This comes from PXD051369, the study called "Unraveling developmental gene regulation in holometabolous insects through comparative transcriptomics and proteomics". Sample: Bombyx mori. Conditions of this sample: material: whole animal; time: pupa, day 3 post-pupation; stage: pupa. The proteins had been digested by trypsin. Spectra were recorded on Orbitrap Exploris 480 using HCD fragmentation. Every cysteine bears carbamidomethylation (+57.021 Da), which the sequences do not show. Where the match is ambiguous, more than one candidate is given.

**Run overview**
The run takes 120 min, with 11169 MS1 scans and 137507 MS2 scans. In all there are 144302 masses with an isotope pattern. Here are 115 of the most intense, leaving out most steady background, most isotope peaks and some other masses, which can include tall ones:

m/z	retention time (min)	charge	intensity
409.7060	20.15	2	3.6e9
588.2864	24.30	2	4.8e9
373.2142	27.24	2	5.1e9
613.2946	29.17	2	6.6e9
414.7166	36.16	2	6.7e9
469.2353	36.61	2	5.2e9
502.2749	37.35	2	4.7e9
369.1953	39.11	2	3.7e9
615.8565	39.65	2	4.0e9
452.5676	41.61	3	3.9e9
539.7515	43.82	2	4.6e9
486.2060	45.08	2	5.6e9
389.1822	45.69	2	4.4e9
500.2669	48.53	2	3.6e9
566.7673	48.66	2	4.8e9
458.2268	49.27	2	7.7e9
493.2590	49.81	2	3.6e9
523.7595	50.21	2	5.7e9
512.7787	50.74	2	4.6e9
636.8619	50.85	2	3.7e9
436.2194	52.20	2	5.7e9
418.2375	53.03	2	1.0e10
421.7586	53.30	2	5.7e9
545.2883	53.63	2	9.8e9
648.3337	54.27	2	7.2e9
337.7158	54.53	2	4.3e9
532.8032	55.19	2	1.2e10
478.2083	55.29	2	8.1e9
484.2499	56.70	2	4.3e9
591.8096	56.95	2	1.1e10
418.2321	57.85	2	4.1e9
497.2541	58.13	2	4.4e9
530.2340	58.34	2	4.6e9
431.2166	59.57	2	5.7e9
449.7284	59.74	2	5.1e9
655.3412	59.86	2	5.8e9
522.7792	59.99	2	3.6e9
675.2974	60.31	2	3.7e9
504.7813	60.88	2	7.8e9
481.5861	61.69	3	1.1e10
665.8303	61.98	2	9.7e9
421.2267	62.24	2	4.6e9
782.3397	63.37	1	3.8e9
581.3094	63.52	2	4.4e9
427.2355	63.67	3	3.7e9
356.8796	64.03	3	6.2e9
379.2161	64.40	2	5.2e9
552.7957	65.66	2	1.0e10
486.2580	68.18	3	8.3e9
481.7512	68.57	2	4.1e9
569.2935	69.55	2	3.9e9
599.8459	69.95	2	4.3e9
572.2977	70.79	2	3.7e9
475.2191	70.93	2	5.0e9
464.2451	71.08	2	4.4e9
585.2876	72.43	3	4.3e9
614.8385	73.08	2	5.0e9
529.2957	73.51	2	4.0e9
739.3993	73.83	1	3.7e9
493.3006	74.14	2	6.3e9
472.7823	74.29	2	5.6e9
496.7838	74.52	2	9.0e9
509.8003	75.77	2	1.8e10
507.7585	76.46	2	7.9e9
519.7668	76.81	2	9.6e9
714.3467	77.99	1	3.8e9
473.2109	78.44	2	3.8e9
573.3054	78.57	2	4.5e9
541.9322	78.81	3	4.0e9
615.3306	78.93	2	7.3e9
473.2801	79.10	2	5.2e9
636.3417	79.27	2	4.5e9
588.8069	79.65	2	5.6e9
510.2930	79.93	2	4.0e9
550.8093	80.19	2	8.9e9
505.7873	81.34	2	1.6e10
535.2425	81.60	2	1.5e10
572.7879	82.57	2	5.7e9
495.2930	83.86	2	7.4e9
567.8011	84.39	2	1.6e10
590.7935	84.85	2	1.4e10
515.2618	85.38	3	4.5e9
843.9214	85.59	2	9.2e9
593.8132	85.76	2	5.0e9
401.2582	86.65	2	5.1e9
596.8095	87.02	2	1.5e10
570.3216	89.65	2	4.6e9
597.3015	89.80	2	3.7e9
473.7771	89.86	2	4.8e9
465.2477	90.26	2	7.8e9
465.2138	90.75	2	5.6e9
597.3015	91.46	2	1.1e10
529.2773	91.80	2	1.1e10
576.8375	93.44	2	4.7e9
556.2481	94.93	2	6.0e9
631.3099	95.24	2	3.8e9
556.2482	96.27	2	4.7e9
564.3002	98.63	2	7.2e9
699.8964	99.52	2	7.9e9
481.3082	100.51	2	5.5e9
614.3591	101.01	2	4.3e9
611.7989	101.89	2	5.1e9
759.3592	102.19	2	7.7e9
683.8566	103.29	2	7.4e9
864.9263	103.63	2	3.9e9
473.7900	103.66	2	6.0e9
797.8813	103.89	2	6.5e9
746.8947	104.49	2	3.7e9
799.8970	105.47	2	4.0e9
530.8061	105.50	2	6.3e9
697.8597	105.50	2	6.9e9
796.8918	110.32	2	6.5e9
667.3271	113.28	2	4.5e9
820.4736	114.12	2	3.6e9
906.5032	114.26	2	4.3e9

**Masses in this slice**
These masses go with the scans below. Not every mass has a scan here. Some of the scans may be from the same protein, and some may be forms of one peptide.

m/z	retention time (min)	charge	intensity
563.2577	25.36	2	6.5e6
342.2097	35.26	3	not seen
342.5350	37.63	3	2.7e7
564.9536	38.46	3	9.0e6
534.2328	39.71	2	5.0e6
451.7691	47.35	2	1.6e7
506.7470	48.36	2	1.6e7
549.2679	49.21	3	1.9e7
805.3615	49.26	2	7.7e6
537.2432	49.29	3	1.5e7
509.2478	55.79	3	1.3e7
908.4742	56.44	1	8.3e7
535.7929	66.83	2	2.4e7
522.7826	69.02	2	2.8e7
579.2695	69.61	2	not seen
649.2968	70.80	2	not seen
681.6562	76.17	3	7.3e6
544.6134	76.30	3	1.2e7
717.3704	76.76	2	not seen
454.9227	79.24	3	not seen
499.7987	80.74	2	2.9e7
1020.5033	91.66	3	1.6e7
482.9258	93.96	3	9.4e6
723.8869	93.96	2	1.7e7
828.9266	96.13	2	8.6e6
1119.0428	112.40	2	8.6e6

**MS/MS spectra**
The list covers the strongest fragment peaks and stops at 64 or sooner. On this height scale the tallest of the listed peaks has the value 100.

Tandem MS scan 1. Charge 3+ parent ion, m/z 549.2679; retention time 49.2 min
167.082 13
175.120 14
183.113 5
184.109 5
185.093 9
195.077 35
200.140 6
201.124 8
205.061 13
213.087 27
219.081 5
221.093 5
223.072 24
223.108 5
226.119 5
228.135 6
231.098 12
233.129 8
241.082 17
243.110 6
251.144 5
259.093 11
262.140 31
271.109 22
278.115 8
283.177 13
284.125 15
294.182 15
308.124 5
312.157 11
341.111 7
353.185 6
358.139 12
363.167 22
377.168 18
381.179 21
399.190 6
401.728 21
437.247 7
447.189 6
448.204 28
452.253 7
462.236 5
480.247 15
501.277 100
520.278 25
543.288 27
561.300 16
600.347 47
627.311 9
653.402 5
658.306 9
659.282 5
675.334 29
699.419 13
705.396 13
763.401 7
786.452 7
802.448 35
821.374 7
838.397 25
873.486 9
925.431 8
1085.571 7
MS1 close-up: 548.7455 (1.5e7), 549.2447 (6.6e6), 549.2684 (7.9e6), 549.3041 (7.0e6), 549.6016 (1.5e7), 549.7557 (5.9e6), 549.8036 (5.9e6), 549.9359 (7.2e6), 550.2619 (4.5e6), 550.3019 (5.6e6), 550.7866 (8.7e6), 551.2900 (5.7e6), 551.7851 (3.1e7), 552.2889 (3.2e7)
Call: NPYGEPDAPGKPEFK, very likely, 90%
Protein: Hemolin (A0A8R2M820)
Annotation: 294.182 y(2) | 520.278 y(4) | 705.396 y(6) | 802.448 y(7) | 401.728 y(7)++ | 873.486 y(8) | 437.247 y(8)++ | 1085.571 y(10) | 543.288 y(10)++ | 627.311 y(12)-H2O++ | 195.077 b(2)-NH3 | 358.139 b(3)-NH3 | 184.109 a(2) | 226.119 internal-APG | 283.177 internal-PGK | 284.125 internal-GEP | 381.179 internal-PDAP | 447.189 internal-PYGE

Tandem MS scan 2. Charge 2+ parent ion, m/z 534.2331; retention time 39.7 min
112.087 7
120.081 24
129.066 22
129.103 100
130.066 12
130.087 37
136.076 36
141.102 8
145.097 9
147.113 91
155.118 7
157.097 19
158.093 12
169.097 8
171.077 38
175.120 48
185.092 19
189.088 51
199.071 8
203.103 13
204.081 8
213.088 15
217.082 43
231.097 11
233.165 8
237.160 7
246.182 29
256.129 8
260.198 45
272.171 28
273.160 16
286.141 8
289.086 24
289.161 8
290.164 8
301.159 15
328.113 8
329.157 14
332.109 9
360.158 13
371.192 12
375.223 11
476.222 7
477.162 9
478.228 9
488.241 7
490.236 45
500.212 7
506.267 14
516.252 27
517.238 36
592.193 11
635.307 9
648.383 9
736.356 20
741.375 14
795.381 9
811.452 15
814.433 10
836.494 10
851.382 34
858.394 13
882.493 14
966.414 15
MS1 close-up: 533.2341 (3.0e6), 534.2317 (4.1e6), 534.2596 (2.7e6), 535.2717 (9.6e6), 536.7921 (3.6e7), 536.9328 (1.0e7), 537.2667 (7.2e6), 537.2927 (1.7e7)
Call: TDDTEMDIK, near certain, 99%
Protein: Hemolin (A0A8R2M820)
Annotation: 147.113 y(1) | 260.198 y(2) | 375.223 y(3) | 506.267 y(4) | 635.307 y(5) | 736.356 y(6) | 851.382 y(7) | 966.414 y(8) | 217.082 b(2) | 332.109 b(3) | 129.103 y(1)-H2O | 130.087 y(1)-NH3 | 199.071 b(2)-H2O | 189.088 a(2) | 360.158 internal-MDI

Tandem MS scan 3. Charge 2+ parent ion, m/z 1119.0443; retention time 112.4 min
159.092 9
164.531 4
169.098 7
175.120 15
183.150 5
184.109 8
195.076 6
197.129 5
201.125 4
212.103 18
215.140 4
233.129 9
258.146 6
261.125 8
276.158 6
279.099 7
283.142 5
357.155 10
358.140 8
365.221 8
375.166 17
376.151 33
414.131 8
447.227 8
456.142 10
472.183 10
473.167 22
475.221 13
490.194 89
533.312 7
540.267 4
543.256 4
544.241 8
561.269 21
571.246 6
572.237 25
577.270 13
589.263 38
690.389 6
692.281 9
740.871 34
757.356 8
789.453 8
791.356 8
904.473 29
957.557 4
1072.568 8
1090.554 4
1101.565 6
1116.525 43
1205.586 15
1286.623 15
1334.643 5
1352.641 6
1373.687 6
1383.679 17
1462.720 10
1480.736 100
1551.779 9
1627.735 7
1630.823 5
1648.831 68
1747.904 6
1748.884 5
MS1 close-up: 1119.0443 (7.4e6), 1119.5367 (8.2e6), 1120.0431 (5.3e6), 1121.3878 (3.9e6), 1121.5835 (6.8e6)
Call: NPYDVPAPPGLPDIVDWDEK, near certain, 99%
Protein: Hemolin (A0A8R2M820)
Annotation: 276.158 y(2) | 577.270 y(4) | 692.281 y(5) | 791.356 y(6) | 1116.525 y(9) | 1286.623 y(11) | 1383.679 y(12) | 1480.736 y(13) | 740.871 y(13)++ | 1551.779 y(14) | 1648.831 y(15) | 1747.904 y(16) | 212.103 b(2) | 375.166 b(3) | 490.194 b(4) | 589.263 b(5) | 757.356 b(7) | 258.146 y(2)-H2O | 1462.720 y(13)-H2O | 1630.823 y(15)-H2O | 195.076 b(2)-NH3 | 357.155 b(3)-H2O | 358.140 b(3)-NH3 | 472.183 b(4)-H2O | 473.167 b(4)-NH3 | 571.246 b(5)-H2O | 572.237 b(5)-NH3 | 184.109 a(2) | 561.269 a(5) | 169.098 internal-PA | 197.129 internal-VP | 233.129 internal-PY-CO | 261.125 internal-PY | 279.099 internal-YD | 365.221 internal-VPAP | 376.151 internal-PYD | 475.221 internal-PYDV | 533.312 internal-PAPPGL | 540.267 internal-PDIVD | 159.092 immonium W

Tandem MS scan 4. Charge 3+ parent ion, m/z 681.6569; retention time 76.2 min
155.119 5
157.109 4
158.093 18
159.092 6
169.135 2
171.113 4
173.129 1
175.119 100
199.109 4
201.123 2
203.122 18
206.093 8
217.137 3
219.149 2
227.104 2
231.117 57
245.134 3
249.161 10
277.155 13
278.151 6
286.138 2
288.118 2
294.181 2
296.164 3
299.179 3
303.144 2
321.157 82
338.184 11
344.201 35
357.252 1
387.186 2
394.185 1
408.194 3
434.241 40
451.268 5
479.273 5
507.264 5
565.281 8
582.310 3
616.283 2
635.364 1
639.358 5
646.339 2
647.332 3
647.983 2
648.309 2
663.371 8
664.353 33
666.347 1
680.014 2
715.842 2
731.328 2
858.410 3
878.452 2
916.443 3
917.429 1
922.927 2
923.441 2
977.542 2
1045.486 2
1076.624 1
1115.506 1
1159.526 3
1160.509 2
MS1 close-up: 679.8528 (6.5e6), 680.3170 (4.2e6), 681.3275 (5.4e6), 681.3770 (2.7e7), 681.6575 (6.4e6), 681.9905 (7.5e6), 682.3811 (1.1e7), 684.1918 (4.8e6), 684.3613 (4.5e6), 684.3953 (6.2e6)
Call: TPEADVTGLNEGKDYMFR, near certain, 99%
Protein: Hemolin (A0A8R2M820)
Annotation: 175.119 y(1) | 616.283 y(4) | 731.328 y(5) | 916.443 y(7) | 1045.486 y(8) | 1159.526 y(9) | 715.842 y(12)++ | 858.410 y(15)++ | 922.927 y(16)++ | 199.109 b(2) | 157.109 y(1)-H2O | 158.093 y(1)-NH3 | 648.309 b(13)-NH3++ | 171.113 a(2)

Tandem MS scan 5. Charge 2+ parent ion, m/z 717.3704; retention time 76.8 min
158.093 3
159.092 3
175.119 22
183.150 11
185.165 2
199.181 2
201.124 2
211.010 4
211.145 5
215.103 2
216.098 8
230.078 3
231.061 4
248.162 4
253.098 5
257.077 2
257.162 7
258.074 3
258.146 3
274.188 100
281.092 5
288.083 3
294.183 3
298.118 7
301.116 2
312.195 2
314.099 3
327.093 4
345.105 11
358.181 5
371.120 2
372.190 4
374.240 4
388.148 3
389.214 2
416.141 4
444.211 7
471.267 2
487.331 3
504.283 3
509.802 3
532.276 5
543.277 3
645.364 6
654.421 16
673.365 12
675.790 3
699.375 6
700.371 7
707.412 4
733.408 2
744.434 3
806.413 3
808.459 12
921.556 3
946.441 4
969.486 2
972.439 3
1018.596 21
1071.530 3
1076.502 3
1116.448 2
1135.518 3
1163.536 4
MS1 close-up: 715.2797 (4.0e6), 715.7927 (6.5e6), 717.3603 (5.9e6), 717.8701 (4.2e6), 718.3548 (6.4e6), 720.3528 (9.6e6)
Call: DDGGAPITGYIVQK, near certain, 99%
Protein: Hemolin (A0A8R2M820)
Annotation: 374.240 y(3) | 487.331 y(4) | 707.412 y(6) | 808.459 y(7) | 1018.596 y(9) | 509.802 y(9)++ | 231.061 b(2) | 288.083 b(3) | 345.105 b(4) | 416.141 b(5) | 257.162 y(2)-H2O | 258.146 y(2)-NH3 | 327.093 b(4)-H2O | 388.148 a(5)

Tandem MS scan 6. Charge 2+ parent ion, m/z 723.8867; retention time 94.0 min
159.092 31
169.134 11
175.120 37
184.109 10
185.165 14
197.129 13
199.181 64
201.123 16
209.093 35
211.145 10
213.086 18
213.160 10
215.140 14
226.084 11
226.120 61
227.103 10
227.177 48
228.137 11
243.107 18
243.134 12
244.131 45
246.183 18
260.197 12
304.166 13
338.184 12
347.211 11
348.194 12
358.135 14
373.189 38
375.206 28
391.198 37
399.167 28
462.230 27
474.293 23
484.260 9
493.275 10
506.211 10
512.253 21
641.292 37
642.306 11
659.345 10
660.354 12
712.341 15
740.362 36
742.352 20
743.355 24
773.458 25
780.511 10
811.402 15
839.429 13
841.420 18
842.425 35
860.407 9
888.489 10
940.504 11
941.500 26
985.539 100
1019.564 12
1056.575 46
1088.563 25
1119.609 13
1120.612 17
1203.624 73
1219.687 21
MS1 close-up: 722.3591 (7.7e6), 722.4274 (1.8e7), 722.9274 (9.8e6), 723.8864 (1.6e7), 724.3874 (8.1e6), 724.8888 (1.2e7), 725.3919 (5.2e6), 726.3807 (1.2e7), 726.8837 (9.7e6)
Call: DKFAPDWIEVVK, near certain, 99%
Protein: Hemolin (A0A8R2M820)
Annotation: 246.183 y(2) | 474.293 y(4) | 773.458 y(6) | 888.489 y(7) | 985.539 y(8) | 493.275 y(8)++ | 1056.575 y(9) | 244.131 b(2) | 391.198 b(3) | 462.230 b(4) | 860.407 b(7) | 484.260 y(8)-H2O++ | 226.120 b(2)-H2O | 227.103 b(2)-NH3 | 373.189 b(3)-H2O | 347.211 internal-KFA | 399.167 internal-PDW | 512.253 internal-PDWI | 641.292 internal-PDWIE | 740.362 internal-PDWIEV | 159.092 immonium W

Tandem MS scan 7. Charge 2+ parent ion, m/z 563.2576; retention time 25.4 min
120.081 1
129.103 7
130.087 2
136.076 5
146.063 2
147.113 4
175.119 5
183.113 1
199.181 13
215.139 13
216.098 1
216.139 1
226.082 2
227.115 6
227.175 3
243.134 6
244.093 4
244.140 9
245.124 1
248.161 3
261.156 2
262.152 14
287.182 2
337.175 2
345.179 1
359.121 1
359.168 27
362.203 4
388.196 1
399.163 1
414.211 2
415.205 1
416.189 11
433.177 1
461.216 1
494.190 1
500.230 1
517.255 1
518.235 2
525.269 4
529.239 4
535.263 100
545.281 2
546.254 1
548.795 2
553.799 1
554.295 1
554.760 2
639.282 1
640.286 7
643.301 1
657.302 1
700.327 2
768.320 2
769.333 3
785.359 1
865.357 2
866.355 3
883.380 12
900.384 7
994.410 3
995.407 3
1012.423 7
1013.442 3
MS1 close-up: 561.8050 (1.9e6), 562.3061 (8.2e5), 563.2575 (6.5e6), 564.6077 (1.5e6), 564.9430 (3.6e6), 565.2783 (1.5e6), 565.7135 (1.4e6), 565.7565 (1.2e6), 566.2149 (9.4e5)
Call: IENEDYNTK, near certain, 99%
Protein: Hemolin (A0A8R2M820)
Annotation: 147.113 y(1) | 248.161 y(2) | 362.203 y(3) | 525.269 y(4) | 769.333 y(6) | 883.380 y(7) | 1012.423 y(8) | 243.134 b(2) | 129.103 y(1)-H2O | 130.087 y(1)-NH3 | 345.179 y(3)-NH3 | 866.355 y(7)-NH3 | 994.410 y(8)-H2O | 215.139 a(2) | 359.121 internal-NED | 494.190 internal-DYNT | 136.076 immonium Y | 995.407 y(8)-H2O M+1

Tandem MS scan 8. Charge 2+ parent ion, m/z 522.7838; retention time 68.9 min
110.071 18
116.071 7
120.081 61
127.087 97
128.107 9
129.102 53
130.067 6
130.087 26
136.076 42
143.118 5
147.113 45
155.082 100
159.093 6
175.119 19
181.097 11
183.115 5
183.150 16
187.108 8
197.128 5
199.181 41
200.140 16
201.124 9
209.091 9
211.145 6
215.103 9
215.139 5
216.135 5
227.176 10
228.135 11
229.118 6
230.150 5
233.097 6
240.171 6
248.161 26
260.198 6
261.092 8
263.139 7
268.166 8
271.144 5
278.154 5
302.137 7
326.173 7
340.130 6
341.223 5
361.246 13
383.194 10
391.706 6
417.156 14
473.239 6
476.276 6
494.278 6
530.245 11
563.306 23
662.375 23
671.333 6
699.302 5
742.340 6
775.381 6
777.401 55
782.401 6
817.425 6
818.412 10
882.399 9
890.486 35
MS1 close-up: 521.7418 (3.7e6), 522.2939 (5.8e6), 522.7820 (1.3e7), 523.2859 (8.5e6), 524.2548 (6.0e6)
Call: GPLDVSDITK, near certain, 99%
Protein: Hemolin (A0A8R2M820)
Annotation: 147.113 y(1) | 248.161 y(2) | 361.246 y(3) | 476.276 y(4) | 563.306 y(5) | 662.375 y(6) | 777.401 y(7) | 890.486 y(8) | 494.278 y(9)++ | 155.082 b(2) | 268.166 b(3) | 383.194 b(4) | 129.102 y(1)-H2O | 130.087 y(1)-NH3 | 230.150 y(2)-H2O | 127.087 a(2) | 240.171 a(3) | 183.150 internal-PL-CO | 187.108 internal-VS | 197.128 internal-IT-H2O | 201.124 internal-LD-CO | 211.145 internal-PL | 215.103 internal-DV | 215.139 internal-IT | 229.118 internal-LD | 302.137 internal-DVS | 326.173 internal-PLD

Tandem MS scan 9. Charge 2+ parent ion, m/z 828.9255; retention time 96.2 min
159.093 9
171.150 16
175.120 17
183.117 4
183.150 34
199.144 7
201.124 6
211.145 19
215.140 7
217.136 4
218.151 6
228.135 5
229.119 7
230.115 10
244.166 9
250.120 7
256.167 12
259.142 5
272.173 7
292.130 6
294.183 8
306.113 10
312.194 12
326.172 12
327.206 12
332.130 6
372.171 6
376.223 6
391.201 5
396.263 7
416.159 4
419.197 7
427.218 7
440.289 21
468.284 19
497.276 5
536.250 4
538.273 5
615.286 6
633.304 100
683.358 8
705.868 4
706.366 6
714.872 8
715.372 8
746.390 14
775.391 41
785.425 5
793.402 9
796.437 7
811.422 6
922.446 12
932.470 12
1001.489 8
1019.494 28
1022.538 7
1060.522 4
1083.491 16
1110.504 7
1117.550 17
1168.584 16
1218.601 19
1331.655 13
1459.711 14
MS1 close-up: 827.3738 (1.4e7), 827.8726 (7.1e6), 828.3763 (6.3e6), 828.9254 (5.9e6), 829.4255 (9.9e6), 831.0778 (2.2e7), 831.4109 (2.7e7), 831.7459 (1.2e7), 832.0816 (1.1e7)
Call: LDPLTGQWIPCGTAK, near certain, 99%
Protein: Hemolin (A0A8R2M820)
Annotation: 218.151 y(2) | 376.223 y(4) | 536.250 y(5) | 633.304 y(6) | 746.390 y(7) | 932.470 y(8) | 1060.522 y(9) | 1117.550 y(10) | 1218.601 y(11) | 714.872 y(13)++ | 229.119 b(2) | 326.172 b(3) | 705.868 y(13)-H2O++ | 201.124 a(2) | 230.115 internal-GTA | 294.183 internal-PLT-H2O | 312.194 internal-PLT | 372.171 internal-GQW | 416.159 internal-PCGT | 427.218 internal-DPLT | 497.276 internal-PLTGQ | 683.358 internal-PLTGQW | 159.093 immonium W | 706.366 y(13)-H2O++ M+1 | 715.372 y(13)++ M+1

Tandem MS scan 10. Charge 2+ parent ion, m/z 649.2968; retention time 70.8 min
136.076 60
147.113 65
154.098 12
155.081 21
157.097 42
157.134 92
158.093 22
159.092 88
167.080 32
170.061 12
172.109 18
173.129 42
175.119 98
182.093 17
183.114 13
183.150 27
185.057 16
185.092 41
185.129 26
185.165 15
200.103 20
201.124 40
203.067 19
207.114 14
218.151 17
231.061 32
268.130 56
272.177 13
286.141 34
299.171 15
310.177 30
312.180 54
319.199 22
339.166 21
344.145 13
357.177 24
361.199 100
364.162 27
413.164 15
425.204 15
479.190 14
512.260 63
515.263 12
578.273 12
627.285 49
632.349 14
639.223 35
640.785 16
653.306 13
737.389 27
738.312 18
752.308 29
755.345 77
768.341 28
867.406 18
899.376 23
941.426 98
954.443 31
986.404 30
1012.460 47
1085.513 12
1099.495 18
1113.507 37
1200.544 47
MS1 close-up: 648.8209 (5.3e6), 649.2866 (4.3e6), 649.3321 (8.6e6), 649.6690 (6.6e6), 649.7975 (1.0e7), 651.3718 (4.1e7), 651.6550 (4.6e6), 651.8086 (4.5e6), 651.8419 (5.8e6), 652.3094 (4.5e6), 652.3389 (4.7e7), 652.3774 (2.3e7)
Call: DDLSVDVEDYK, near certain, 99%
Protein: Hemolin (A0A8R2M820)
Annotation: 147.113 y(1) | 310.177 y(2) | 425.204 y(3) | 768.341 y(6) | 867.406 y(7) | 954.443 y(8) | 231.061 b(2) | 344.145 b(3) | 413.164 b(4)-H2O | 203.067 a(2) | 640.785 parent-NH3++ | 136.076 immonium Y

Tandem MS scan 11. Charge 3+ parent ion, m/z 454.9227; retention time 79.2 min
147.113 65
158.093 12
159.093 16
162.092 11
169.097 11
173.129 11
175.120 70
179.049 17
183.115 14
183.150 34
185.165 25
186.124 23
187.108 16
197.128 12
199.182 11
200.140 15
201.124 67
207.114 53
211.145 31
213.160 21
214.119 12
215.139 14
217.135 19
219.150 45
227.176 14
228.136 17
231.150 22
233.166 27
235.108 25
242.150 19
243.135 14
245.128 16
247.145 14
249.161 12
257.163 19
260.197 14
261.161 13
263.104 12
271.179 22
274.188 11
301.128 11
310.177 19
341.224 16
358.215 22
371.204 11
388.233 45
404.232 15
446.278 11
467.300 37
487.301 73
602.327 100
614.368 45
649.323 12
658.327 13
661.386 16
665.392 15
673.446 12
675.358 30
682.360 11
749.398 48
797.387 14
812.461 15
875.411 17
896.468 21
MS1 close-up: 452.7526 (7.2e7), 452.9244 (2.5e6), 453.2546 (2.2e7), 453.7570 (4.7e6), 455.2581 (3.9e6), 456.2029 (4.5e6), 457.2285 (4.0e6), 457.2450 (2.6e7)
Call: AGKPIFFDVNVR, near certain, 99%
Protein: Hemolin (A0A8R2M820)
Annotation: 175.120 y(1) | 274.188 y(2) | 388.233 y(3) | 487.301 y(4) | 602.327 y(5) | 749.398 y(6) | 896.468 y(7) | 257.163 b(3) | 467.300 b(5) | 614.368 b(6) | 158.093 y(1)-NH3 | 371.204 y(3)-NH3 | 169.097 b(4)-NH3++ | 358.215 internal-PIF

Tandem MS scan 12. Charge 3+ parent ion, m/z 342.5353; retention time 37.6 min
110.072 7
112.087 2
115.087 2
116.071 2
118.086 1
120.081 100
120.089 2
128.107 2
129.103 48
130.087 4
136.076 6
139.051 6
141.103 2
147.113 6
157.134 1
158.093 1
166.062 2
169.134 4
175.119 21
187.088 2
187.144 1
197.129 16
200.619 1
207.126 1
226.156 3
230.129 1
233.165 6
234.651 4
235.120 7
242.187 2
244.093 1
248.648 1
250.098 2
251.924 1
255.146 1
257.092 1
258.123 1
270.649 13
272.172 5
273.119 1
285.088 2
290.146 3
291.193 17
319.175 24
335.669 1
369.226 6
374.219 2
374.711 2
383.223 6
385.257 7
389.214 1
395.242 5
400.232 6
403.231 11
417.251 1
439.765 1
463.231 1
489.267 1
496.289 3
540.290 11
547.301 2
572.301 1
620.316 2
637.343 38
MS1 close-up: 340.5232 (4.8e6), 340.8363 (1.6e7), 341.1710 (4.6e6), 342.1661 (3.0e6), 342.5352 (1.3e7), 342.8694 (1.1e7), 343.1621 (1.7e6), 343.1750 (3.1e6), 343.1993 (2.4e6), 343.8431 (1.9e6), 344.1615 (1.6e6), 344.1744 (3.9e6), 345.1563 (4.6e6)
Call: FLKPHIDR, near certain, 99%
Protein: Hemolin (A0A8R2M820)
Annotation: 175.119 y(1) | 290.146 y(2) | 403.231 y(3) | 540.290 y(4) | 270.649 y(4)++ | 637.343 y(5) | 319.175 y(5)++ | 383.223 y(6)++ | 439.765 y(7)++ | 158.093 y(1)-NH3 | 273.119 y(2)-NH3 | 620.316 y(5)-NH3 | 374.219 y(6)-H2O++ | 374.711 y(6)-NH3++ | 234.651 b(4)-H2O++ | 233.165 a(2) | 207.126 internal-PH-CO | 226.156 internal-KP | 235.120 internal-PH | 242.187 internal-LK | 463.231 internal-PHID | 110.072 immonium H | 112.087 immonium R-NH3 | 120.081 immonium F

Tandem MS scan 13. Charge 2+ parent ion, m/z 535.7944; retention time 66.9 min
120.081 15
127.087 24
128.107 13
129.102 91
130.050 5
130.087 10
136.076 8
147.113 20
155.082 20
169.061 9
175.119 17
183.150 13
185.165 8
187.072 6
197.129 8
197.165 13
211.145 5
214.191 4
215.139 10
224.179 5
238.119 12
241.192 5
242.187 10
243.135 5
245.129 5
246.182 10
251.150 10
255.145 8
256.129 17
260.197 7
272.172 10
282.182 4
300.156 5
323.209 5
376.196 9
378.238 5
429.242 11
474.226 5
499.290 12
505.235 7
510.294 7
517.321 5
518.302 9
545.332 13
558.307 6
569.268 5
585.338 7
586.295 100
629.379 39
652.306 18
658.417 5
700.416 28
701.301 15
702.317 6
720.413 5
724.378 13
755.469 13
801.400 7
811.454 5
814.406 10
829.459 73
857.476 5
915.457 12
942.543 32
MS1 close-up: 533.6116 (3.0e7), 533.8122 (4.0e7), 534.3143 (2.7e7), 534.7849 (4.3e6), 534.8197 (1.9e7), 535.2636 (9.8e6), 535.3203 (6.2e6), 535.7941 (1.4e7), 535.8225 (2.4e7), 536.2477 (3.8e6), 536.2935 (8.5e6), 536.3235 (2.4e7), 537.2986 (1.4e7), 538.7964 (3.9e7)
Call: EGEPIALDVK, very likely, 90%
Protein: Hemolin (A0A8R2M820)
Annotation: 147.113 y(1) | 246.182 y(2) | 545.332 y(5) | 658.417 y(6) | 755.469 y(7) | 378.238 y(7)++ | 187.072 b(2) | 129.102 y(1)-H2O | 130.087 y(1)-NH3 | 169.061 b(2)-H2O
Another precursor seems to contribute: KIEAPFIPR, charge 2, m/z 535.82; its peaks: 175.119 y(1) | 242.187 b(2) | 272.172 y(2) | 629.379 y(5) | 700.416 y(6) | 829.459 y(7) | 942.543 y(8)

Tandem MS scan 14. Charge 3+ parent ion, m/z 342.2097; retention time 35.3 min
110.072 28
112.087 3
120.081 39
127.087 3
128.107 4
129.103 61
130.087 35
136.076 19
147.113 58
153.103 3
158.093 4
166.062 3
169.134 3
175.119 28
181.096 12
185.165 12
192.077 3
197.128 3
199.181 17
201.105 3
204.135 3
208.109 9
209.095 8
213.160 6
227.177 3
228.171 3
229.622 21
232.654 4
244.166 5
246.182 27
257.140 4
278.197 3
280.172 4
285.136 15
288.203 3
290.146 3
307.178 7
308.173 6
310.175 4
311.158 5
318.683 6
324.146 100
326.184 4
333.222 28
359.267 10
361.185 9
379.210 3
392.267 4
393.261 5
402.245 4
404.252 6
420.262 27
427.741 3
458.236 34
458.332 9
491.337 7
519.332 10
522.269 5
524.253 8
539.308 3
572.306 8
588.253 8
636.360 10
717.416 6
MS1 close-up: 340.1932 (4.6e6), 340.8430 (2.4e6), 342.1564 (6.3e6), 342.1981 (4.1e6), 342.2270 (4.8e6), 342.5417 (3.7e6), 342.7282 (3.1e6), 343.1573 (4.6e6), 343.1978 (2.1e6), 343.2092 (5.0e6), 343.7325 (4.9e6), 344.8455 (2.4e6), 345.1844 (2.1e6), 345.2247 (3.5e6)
Call: FLKPHINR, very likely, 85%; else something unlisted, long shot, 15%
Protein: Hemolin (A0A8R2M820)
Annotation: 175.119 y(1) | 402.245 y(3) | 539.308 y(4) | 636.360 y(5) | 318.683 y(5)++ | 158.093 y(1)-NH3 | 110.072 immonium H | 112.087 immonium R-NH3 | 120.081 immonium F
Another precursor seems to contribute: VAHALESGLK, charge 3, m/z 342.20; its peaks: 147.113 y(1) | 308.173 b(3) | 379.210 b(4) | 404.252 y(4) | 717.416 y(7)

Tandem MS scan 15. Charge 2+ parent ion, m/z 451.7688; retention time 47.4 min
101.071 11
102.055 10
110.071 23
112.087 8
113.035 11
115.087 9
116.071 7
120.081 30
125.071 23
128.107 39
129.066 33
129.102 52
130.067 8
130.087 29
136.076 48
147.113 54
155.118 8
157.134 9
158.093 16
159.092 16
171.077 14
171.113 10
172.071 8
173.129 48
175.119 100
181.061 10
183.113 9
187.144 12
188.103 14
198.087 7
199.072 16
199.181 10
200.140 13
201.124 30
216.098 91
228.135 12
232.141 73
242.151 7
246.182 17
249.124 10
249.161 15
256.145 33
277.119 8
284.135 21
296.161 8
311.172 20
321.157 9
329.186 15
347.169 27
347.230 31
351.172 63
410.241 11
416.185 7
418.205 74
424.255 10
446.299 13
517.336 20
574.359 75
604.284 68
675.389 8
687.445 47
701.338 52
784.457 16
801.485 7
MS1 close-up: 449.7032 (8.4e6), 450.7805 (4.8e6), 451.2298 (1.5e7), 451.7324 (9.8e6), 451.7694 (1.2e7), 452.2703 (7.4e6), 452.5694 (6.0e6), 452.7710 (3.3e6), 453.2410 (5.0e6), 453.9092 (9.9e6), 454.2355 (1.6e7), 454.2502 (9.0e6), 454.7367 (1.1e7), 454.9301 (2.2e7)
Call: TNLGAVTVK, near certain, 99%
Protein: Hemolin (A0A8R2M820)
Annotation: 147.113 y(1) | 246.182 y(2) | 347.230 y(3) | 446.299 y(4) | 517.336 y(5) | 574.359 y(6) | 687.445 y(7) | 801.485 y(8) | 216.098 b(2) | 329.186 b(3) | 129.102 y(1)-H2O | 130.087 y(1)-NH3 | 784.457 y(8)-NH3 | 198.087 b(2)-H2O | 199.072 b(2)-NH3 | 311.172 b(3)-H2O | 188.103 a(2) | 228.135 internal-GAV | 242.151 internal-LGA

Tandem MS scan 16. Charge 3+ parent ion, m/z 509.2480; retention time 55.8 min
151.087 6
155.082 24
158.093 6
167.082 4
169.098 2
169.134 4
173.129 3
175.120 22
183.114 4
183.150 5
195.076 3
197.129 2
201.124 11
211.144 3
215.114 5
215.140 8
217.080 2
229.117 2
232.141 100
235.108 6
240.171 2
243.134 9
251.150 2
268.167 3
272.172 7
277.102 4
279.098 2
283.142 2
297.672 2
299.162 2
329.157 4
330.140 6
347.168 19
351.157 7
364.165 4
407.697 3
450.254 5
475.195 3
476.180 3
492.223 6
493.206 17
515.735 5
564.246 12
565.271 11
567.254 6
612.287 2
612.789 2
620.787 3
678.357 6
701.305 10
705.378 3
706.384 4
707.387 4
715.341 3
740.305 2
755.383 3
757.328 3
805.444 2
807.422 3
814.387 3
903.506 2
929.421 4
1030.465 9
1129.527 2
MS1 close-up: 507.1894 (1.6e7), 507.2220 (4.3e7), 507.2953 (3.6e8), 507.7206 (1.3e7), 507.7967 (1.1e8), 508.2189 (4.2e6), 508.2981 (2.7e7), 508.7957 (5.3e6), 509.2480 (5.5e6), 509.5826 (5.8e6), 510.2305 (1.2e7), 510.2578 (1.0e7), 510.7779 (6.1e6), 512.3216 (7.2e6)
Call: GPLEVTDIHAEGCK, near certain, 99%
Protein: Hemolin (A0A8R2M820)
Annotation: 364.165 y(3) | 493.206 y(4) | 564.246 y(5) | 701.305 y(6) | 351.157 y(6)++ | 814.387 y(7) | 407.697 y(7)++ | 929.421 y(8) | 1030.465 y(9) | 515.735 y(9)++ | 1129.527 y(10) | 565.271 y(10)++ | 155.082 b(2) | 268.167 b(3) | 475.195 y(4)-H2O | 476.180 y(4)-NH3 | 620.787 y(11)-H2O++ | 807.422 b(8)-H2O | 240.171 a(3)

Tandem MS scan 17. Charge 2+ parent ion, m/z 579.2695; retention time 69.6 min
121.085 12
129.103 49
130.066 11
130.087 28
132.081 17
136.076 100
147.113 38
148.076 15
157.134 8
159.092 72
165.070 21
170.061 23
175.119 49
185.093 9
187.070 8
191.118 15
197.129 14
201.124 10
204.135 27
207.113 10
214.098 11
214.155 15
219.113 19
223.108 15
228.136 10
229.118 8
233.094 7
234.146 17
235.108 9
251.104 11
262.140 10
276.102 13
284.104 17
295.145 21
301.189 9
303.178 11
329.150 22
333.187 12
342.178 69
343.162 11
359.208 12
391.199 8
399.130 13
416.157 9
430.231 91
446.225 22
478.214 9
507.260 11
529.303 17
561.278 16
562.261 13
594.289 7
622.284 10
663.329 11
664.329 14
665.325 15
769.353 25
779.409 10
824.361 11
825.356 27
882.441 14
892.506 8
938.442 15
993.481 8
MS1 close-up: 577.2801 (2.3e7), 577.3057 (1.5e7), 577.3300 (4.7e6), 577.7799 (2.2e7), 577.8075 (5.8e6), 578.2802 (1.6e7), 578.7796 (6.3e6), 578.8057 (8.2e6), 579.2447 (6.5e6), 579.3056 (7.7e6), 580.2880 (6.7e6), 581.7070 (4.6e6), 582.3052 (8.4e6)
Call: M[Oxidation]QIFDSSWK, near certain, 99%
Protein: Hemolin (A0A8R2M820)
Annotation: 147.113 y(1) | 333.187 y(2) | 507.260 y(4) | 622.284 y(5) | 769.353 y(6) | 882.441 y(7) | 276.102 b(2) | 825.356 b(7) | 129.103 y(1)-H2O | 130.087 y(1)-NH3 | 993.481 y(8)-NH3 | 159.092 immonium W

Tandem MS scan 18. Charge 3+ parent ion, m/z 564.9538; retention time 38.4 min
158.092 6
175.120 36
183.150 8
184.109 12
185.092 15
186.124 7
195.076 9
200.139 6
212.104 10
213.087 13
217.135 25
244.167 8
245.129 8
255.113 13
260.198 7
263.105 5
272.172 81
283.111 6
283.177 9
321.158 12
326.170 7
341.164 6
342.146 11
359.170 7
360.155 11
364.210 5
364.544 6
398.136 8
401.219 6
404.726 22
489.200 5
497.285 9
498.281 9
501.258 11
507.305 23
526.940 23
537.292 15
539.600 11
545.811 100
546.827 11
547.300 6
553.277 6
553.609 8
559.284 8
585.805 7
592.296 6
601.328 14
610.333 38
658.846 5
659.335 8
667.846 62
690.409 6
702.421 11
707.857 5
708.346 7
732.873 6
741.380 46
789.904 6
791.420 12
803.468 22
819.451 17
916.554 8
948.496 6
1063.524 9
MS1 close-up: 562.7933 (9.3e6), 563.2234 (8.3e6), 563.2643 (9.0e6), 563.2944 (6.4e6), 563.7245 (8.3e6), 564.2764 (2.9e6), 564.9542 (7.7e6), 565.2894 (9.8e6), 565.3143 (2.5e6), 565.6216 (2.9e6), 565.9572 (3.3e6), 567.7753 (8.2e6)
Call: NPFDEPGKPGRPEPR, near certain, 99%
Protein: Hemolin (A0A8R2M820)
Annotation: 175.120 y(1) | 272.172 y(2) | 401.219 y(3) | 404.726 y(7)++ | 497.285 y(9)++ | 545.811 y(10)++ | 610.333 y(11)++ | 667.846 y(12)++ | 741.380 y(13)++ | 789.904 y(14)++ | 526.940 y(14)+++ | 212.104 b(2) | 359.170 b(3) | 158.092 y(1)-NH3 | 791.420 y(7)-NH3 | 537.292 y(10)-NH3++ | 601.328 y(11)-H2O++ | 658.846 y(12)-H2O++ | 659.335 y(12)-NH3++ | 732.873 y(13)-NH3++ | 195.076 b(2)-NH3 | 341.164 b(3)-H2O | 342.146 b(3)-NH3 | 184.109 a(2) | 559.284 parent-NH3+++ | 186.124 internal-GK | 217.135 internal-PF-CO | 245.129 internal-PF | 263.105 internal-FD | 283.177 internal-PGK | 360.155 internal-PFD | 489.200 internal-PFDE

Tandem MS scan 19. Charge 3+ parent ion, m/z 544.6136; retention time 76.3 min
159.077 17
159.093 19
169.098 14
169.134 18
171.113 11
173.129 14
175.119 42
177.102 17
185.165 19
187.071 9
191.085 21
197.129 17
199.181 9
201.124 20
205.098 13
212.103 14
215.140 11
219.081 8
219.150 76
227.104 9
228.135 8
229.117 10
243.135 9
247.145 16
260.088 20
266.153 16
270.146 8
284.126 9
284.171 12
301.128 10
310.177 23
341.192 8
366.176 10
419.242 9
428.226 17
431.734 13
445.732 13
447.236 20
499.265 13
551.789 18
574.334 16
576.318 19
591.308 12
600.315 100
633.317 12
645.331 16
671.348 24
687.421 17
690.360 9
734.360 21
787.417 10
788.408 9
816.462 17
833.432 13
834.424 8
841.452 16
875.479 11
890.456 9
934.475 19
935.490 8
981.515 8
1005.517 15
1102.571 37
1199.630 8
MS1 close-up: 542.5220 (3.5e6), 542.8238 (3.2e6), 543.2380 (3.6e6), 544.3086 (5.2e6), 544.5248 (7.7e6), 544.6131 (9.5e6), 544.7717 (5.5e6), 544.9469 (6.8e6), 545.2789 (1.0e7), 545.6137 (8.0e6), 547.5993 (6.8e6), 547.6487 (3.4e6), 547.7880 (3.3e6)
Call: VFGEPPATVTWHYK, near certain, 99%
Protein: Hemolin (A0A8R2M820)
Annotation: 310.177 y(2) | 447.236 y(3) | 633.317 y(4) | 734.360 y(5) | 833.432 y(6) | 934.475 y(7) | 1005.517 y(8) | 1102.571 y(9) | 551.789 y(9)++ | 1199.630 y(10) | 600.315 y(10)++ | 247.145 b(2) | 591.308 y(10)-H2O++ | 981.515 b(10)-H2O | 219.150 a(2) | 266.153 internal-PPA | 270.146 internal-PAT | 284.126 internal-GEP | 159.093 immonium W
Another precursor seems to contribute: MSGDLNPLHIDPNVATASGHK, charge 4, m/z 544.27; its peaks: 219.081 b(2) | 284.171 y(2) | 341.192 y(3) | 428.226 y(4) | 499.265 y(5) | 671.348 y(7)

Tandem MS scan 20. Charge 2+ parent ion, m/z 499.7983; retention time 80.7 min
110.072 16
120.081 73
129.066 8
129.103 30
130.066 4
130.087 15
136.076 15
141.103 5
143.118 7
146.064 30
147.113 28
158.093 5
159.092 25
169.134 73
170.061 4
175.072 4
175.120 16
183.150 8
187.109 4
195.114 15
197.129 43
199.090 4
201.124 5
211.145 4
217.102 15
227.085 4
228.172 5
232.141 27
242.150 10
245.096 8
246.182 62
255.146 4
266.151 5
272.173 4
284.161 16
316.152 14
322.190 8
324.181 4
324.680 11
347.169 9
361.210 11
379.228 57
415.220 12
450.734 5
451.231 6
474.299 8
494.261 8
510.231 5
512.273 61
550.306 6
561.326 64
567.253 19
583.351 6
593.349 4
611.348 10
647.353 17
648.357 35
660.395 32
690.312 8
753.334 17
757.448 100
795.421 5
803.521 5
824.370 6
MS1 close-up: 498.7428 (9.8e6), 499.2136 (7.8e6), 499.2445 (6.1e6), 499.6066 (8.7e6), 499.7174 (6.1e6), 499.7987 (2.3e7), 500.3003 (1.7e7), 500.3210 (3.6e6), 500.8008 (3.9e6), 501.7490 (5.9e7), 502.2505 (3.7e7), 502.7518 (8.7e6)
Call: AGLPVSLDVK, near certain, 99%
Protein: Hemolin (A0A8R2M820)
Annotation: 147.113 y(1) | 246.182 y(2) | 361.210 y(3) | 474.299 y(4) | 561.326 y(5) | 660.395 y(6) | 757.448 y(7) | 379.228 y(7)++ | 129.066 b(2) | 242.150 b(3) | 129.103 y(1)-H2O | 130.087 y(1)-NH3 | 228.172 y(2)-H2O | 322.190 y(6)-NH3++ | 266.151 internal-PVS-H2O | 284.161 internal-PVS | 316.152 internal-SLD | 415.220 internal-VSLD | 512.273 internal-PVSLD

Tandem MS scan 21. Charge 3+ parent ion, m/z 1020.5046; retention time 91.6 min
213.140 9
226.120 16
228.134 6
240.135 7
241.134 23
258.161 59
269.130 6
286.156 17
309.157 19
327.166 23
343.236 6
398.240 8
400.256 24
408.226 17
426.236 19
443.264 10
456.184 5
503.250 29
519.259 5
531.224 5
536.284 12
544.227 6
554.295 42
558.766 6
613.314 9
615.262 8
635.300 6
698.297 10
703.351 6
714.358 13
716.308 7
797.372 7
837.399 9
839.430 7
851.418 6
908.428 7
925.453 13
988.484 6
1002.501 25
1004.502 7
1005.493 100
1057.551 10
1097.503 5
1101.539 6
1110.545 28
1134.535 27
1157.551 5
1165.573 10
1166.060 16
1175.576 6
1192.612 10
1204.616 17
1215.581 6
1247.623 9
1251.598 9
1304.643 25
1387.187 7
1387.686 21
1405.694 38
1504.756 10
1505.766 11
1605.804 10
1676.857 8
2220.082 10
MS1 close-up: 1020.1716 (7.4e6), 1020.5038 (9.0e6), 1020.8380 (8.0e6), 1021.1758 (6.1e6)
Call: WVPAGTVQPDTTEATVTGLEPGHTYQFR selected as M+1, near certain, 99%
Protein: Hemolin (A0A8R2M820)
Annotation: 613.314 y(4) | 714.358 y(5) | 851.418 y(6) | 908.428 y(7) | 1005.493 y(8) | 503.250 y(8)++ | 1134.535 y(9) | 1247.623 y(10) | 1304.643 y(11) | 1405.694 y(12) | 703.351 y(12)++ | 1504.756 y(13) | 1605.804 y(14) | 1676.857 y(15) | 1004.502 y(18)++ | 2220.082 y(20) | 1110.545 y(20)++ | 1387.187 y(26)++ | 286.156 b(2) | 839.430 b(8) | 558.766 y(9)-H2O++ | 1387.686 y(12)-H2O | 1101.539 y(20)-H2O++ | 1165.573 y(21)-H2O++ | 1166.060 y(21)-NH3++ | 1215.581 y(22)-NH3++ | 258.161 a(2) | 226.120 internal-QP | 228.134 internal-VQ | 327.166 internal-PAGT | 426.236 internal-TVQP | 544.227 internal-PDTTE | 554.295 internal-PAGTVQ | 615.262 internal-PDTTEA | 1505.766 y(13) M+1

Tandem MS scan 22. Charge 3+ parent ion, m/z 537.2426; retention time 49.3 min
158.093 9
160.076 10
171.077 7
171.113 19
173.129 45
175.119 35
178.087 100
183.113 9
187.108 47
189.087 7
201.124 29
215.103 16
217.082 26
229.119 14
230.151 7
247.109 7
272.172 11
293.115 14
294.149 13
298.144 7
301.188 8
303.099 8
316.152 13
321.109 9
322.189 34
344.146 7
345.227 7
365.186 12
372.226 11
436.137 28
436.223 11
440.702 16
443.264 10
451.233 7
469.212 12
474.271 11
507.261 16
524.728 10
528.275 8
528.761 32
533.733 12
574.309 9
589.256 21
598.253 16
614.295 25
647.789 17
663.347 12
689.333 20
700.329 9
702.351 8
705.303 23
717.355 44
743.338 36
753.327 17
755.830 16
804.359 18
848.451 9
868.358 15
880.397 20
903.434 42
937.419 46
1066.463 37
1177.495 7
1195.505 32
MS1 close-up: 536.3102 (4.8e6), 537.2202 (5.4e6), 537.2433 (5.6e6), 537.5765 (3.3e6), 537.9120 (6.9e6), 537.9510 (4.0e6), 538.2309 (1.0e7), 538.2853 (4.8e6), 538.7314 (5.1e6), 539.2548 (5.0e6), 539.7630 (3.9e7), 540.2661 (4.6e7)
Call: VTDVEEGHEYEFR, near certain, 99%
Protein: Hemolin (A0A8R2M820)
Annotation: 175.119 y(1) | 322.189 y(2) | 451.233 y(3) | 614.295 y(4) | 743.338 y(5) | 880.397 y(6) | 440.702 y(6)++ | 937.419 y(7) | 469.212 y(7)++ | 1066.463 y(8) | 533.733 y(8)++ | 1195.505 y(9) | 598.253 y(9)++ | 647.789 y(10)++ | 705.303 y(11)++ | 755.830 y(12)++ | 201.124 b(2) | 316.152 b(3) | 158.093 y(1)-NH3 | 524.728 y(8)-H2O++ | 1177.495 y(9)-H2O | 589.256 y(9)-H2O++ | 183.113 b(2)-H2O | 298.144 b(3)-H2O | 173.129 a(2) | 187.108 internal-DV-CO | 189.087 internal-TD-CO | 215.103 internal-DV | 217.082 internal-TD | 229.119 internal-VE | 293.115 internal-EY | 344.146 internal-DVE

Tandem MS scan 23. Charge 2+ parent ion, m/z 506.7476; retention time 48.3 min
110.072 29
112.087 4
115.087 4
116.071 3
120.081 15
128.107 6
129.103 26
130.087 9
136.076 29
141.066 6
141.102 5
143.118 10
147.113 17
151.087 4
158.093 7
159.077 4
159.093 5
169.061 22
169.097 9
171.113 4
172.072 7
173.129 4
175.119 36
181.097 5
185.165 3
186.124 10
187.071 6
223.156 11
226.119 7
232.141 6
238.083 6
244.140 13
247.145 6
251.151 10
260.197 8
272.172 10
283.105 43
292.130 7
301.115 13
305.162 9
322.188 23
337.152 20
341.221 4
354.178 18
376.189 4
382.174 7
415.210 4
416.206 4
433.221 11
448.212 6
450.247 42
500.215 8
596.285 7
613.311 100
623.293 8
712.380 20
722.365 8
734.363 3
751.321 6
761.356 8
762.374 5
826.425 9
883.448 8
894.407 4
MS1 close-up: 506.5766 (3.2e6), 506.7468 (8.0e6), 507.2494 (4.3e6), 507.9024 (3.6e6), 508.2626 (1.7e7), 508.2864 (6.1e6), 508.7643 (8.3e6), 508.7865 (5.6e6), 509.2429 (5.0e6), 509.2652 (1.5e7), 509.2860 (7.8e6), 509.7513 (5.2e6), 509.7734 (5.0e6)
Call: EGNVYQFR, near certain, 99%
Protein: Hemolin (A0A8R2M820)
Annotation: 175.119 y(1) | 322.188 y(2) | 450.247 y(3) | 613.311 y(4) | 712.380 y(5) | 826.425 y(6) | 883.448 y(7) | 187.071 b(2) | 301.115 b(3) | 158.093 y(1)-NH3 | 305.162 y(2)-NH3 | 433.221 y(3)-NH3 | 596.285 y(4)-NH3 | 169.061 b(2)-H2O | 283.105 b(3)-H2O | 382.174 b(4)-H2O | 159.077 a(2) | 172.072 internal-GN | 292.130 internal-YQ | 112.087 immonium R-NH3 | 120.081 immonium F | 136.076 immonium Y

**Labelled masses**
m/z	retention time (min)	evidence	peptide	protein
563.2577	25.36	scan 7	IENEDYNTK	Hemolin (A0A8R2M820)
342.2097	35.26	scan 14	FLKPHINR	Hemolin (A0A8R2M820)
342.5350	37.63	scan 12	FLKPHIDR	Hemolin (A0A8R2M820)
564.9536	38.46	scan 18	NPFDEPGKPGRPEPR	Hemolin (A0A8R2M820)
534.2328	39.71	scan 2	TDDTEMDIK	Hemolin (A0A8R2M820)
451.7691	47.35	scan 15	TNLGAVTVK	Hemolin (A0A8R2M820)
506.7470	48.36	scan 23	EGNVYQFR	Hemolin (A0A8R2M820)
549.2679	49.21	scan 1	NPYGEPDAPGKPEFK	Hemolin (A0A8R2M820)
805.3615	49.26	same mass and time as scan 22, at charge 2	VTDVEEGHEYEFR	Hemolin (A0A8R2M820)
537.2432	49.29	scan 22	VTDVEEGHEYEFR	Hemolin (A0A8R2M820)
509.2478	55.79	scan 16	GPLEVTDIHAEGCK	Hemolin (A0A8R2M820)
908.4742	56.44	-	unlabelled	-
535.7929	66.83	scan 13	EGEPIALDVK	Hemolin (A0A8R2M820)
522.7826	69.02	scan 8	GPLDVSDITK	Hemolin (A0A8R2M820)
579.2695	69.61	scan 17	M[Oxidation]QIFDSSWK	Hemolin (A0A8R2M820)
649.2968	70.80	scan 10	DDLSVDVEDYK	Hemolin (A0A8R2M820)
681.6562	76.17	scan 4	TPEADVTGLNEGKDYMFR	Hemolin (A0A8R2M820)
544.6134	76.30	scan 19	VFGEPPATVTWHYK	Hemolin (A0A8R2M820)
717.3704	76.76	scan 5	DDGGAPITGYIVQK	Hemolin (A0A8R2M820)
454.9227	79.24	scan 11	AGKPIFFDVNVR	Hemolin (A0A8R2M820)
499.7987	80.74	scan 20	AGLPVSLDVK	Hemolin (A0A8R2M820)
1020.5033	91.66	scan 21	WVPAGTVQPDTTEATVTGLEPGHTYQFR selected as M+1	Hemolin (A0A8R2M820)
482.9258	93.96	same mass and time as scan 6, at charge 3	DKFAPDWIEVVK	Hemolin (A0A8R2M820)
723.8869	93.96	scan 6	DKFAPDWIEVVK	Hemolin (A0A8R2M820)
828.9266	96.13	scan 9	LDPLTGQWIPCGTAK	Hemolin (A0A8R2M820)
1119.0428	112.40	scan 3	NPYDVPAPPGLPDIVDWDEK	Hemolin (A0A8R2M820)

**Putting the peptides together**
- Scans 1, 2, 3, 4, 5, 6, 7, 8, 9, 10, 11, 12, 13, 14, 15, 16, 17, 18, 19, 20, 21, 22 and 23: 23 peptides of Hemolin (A0A8R2M820). These scans cover residues 3506-3517, 3667-3680, 3880-3891, 4013-4021, 4125-4132, 4157-4164, 4209-4226, 4301-4328, 4351-4370, 4462-4494, 4556-4565, 4591-4605, 4646-4660, 4676-4689, 4712-4724, 4749-4756, 4901-4918, 4941-4955, 5092-5102 and 5357-5366 of its 9878 residues.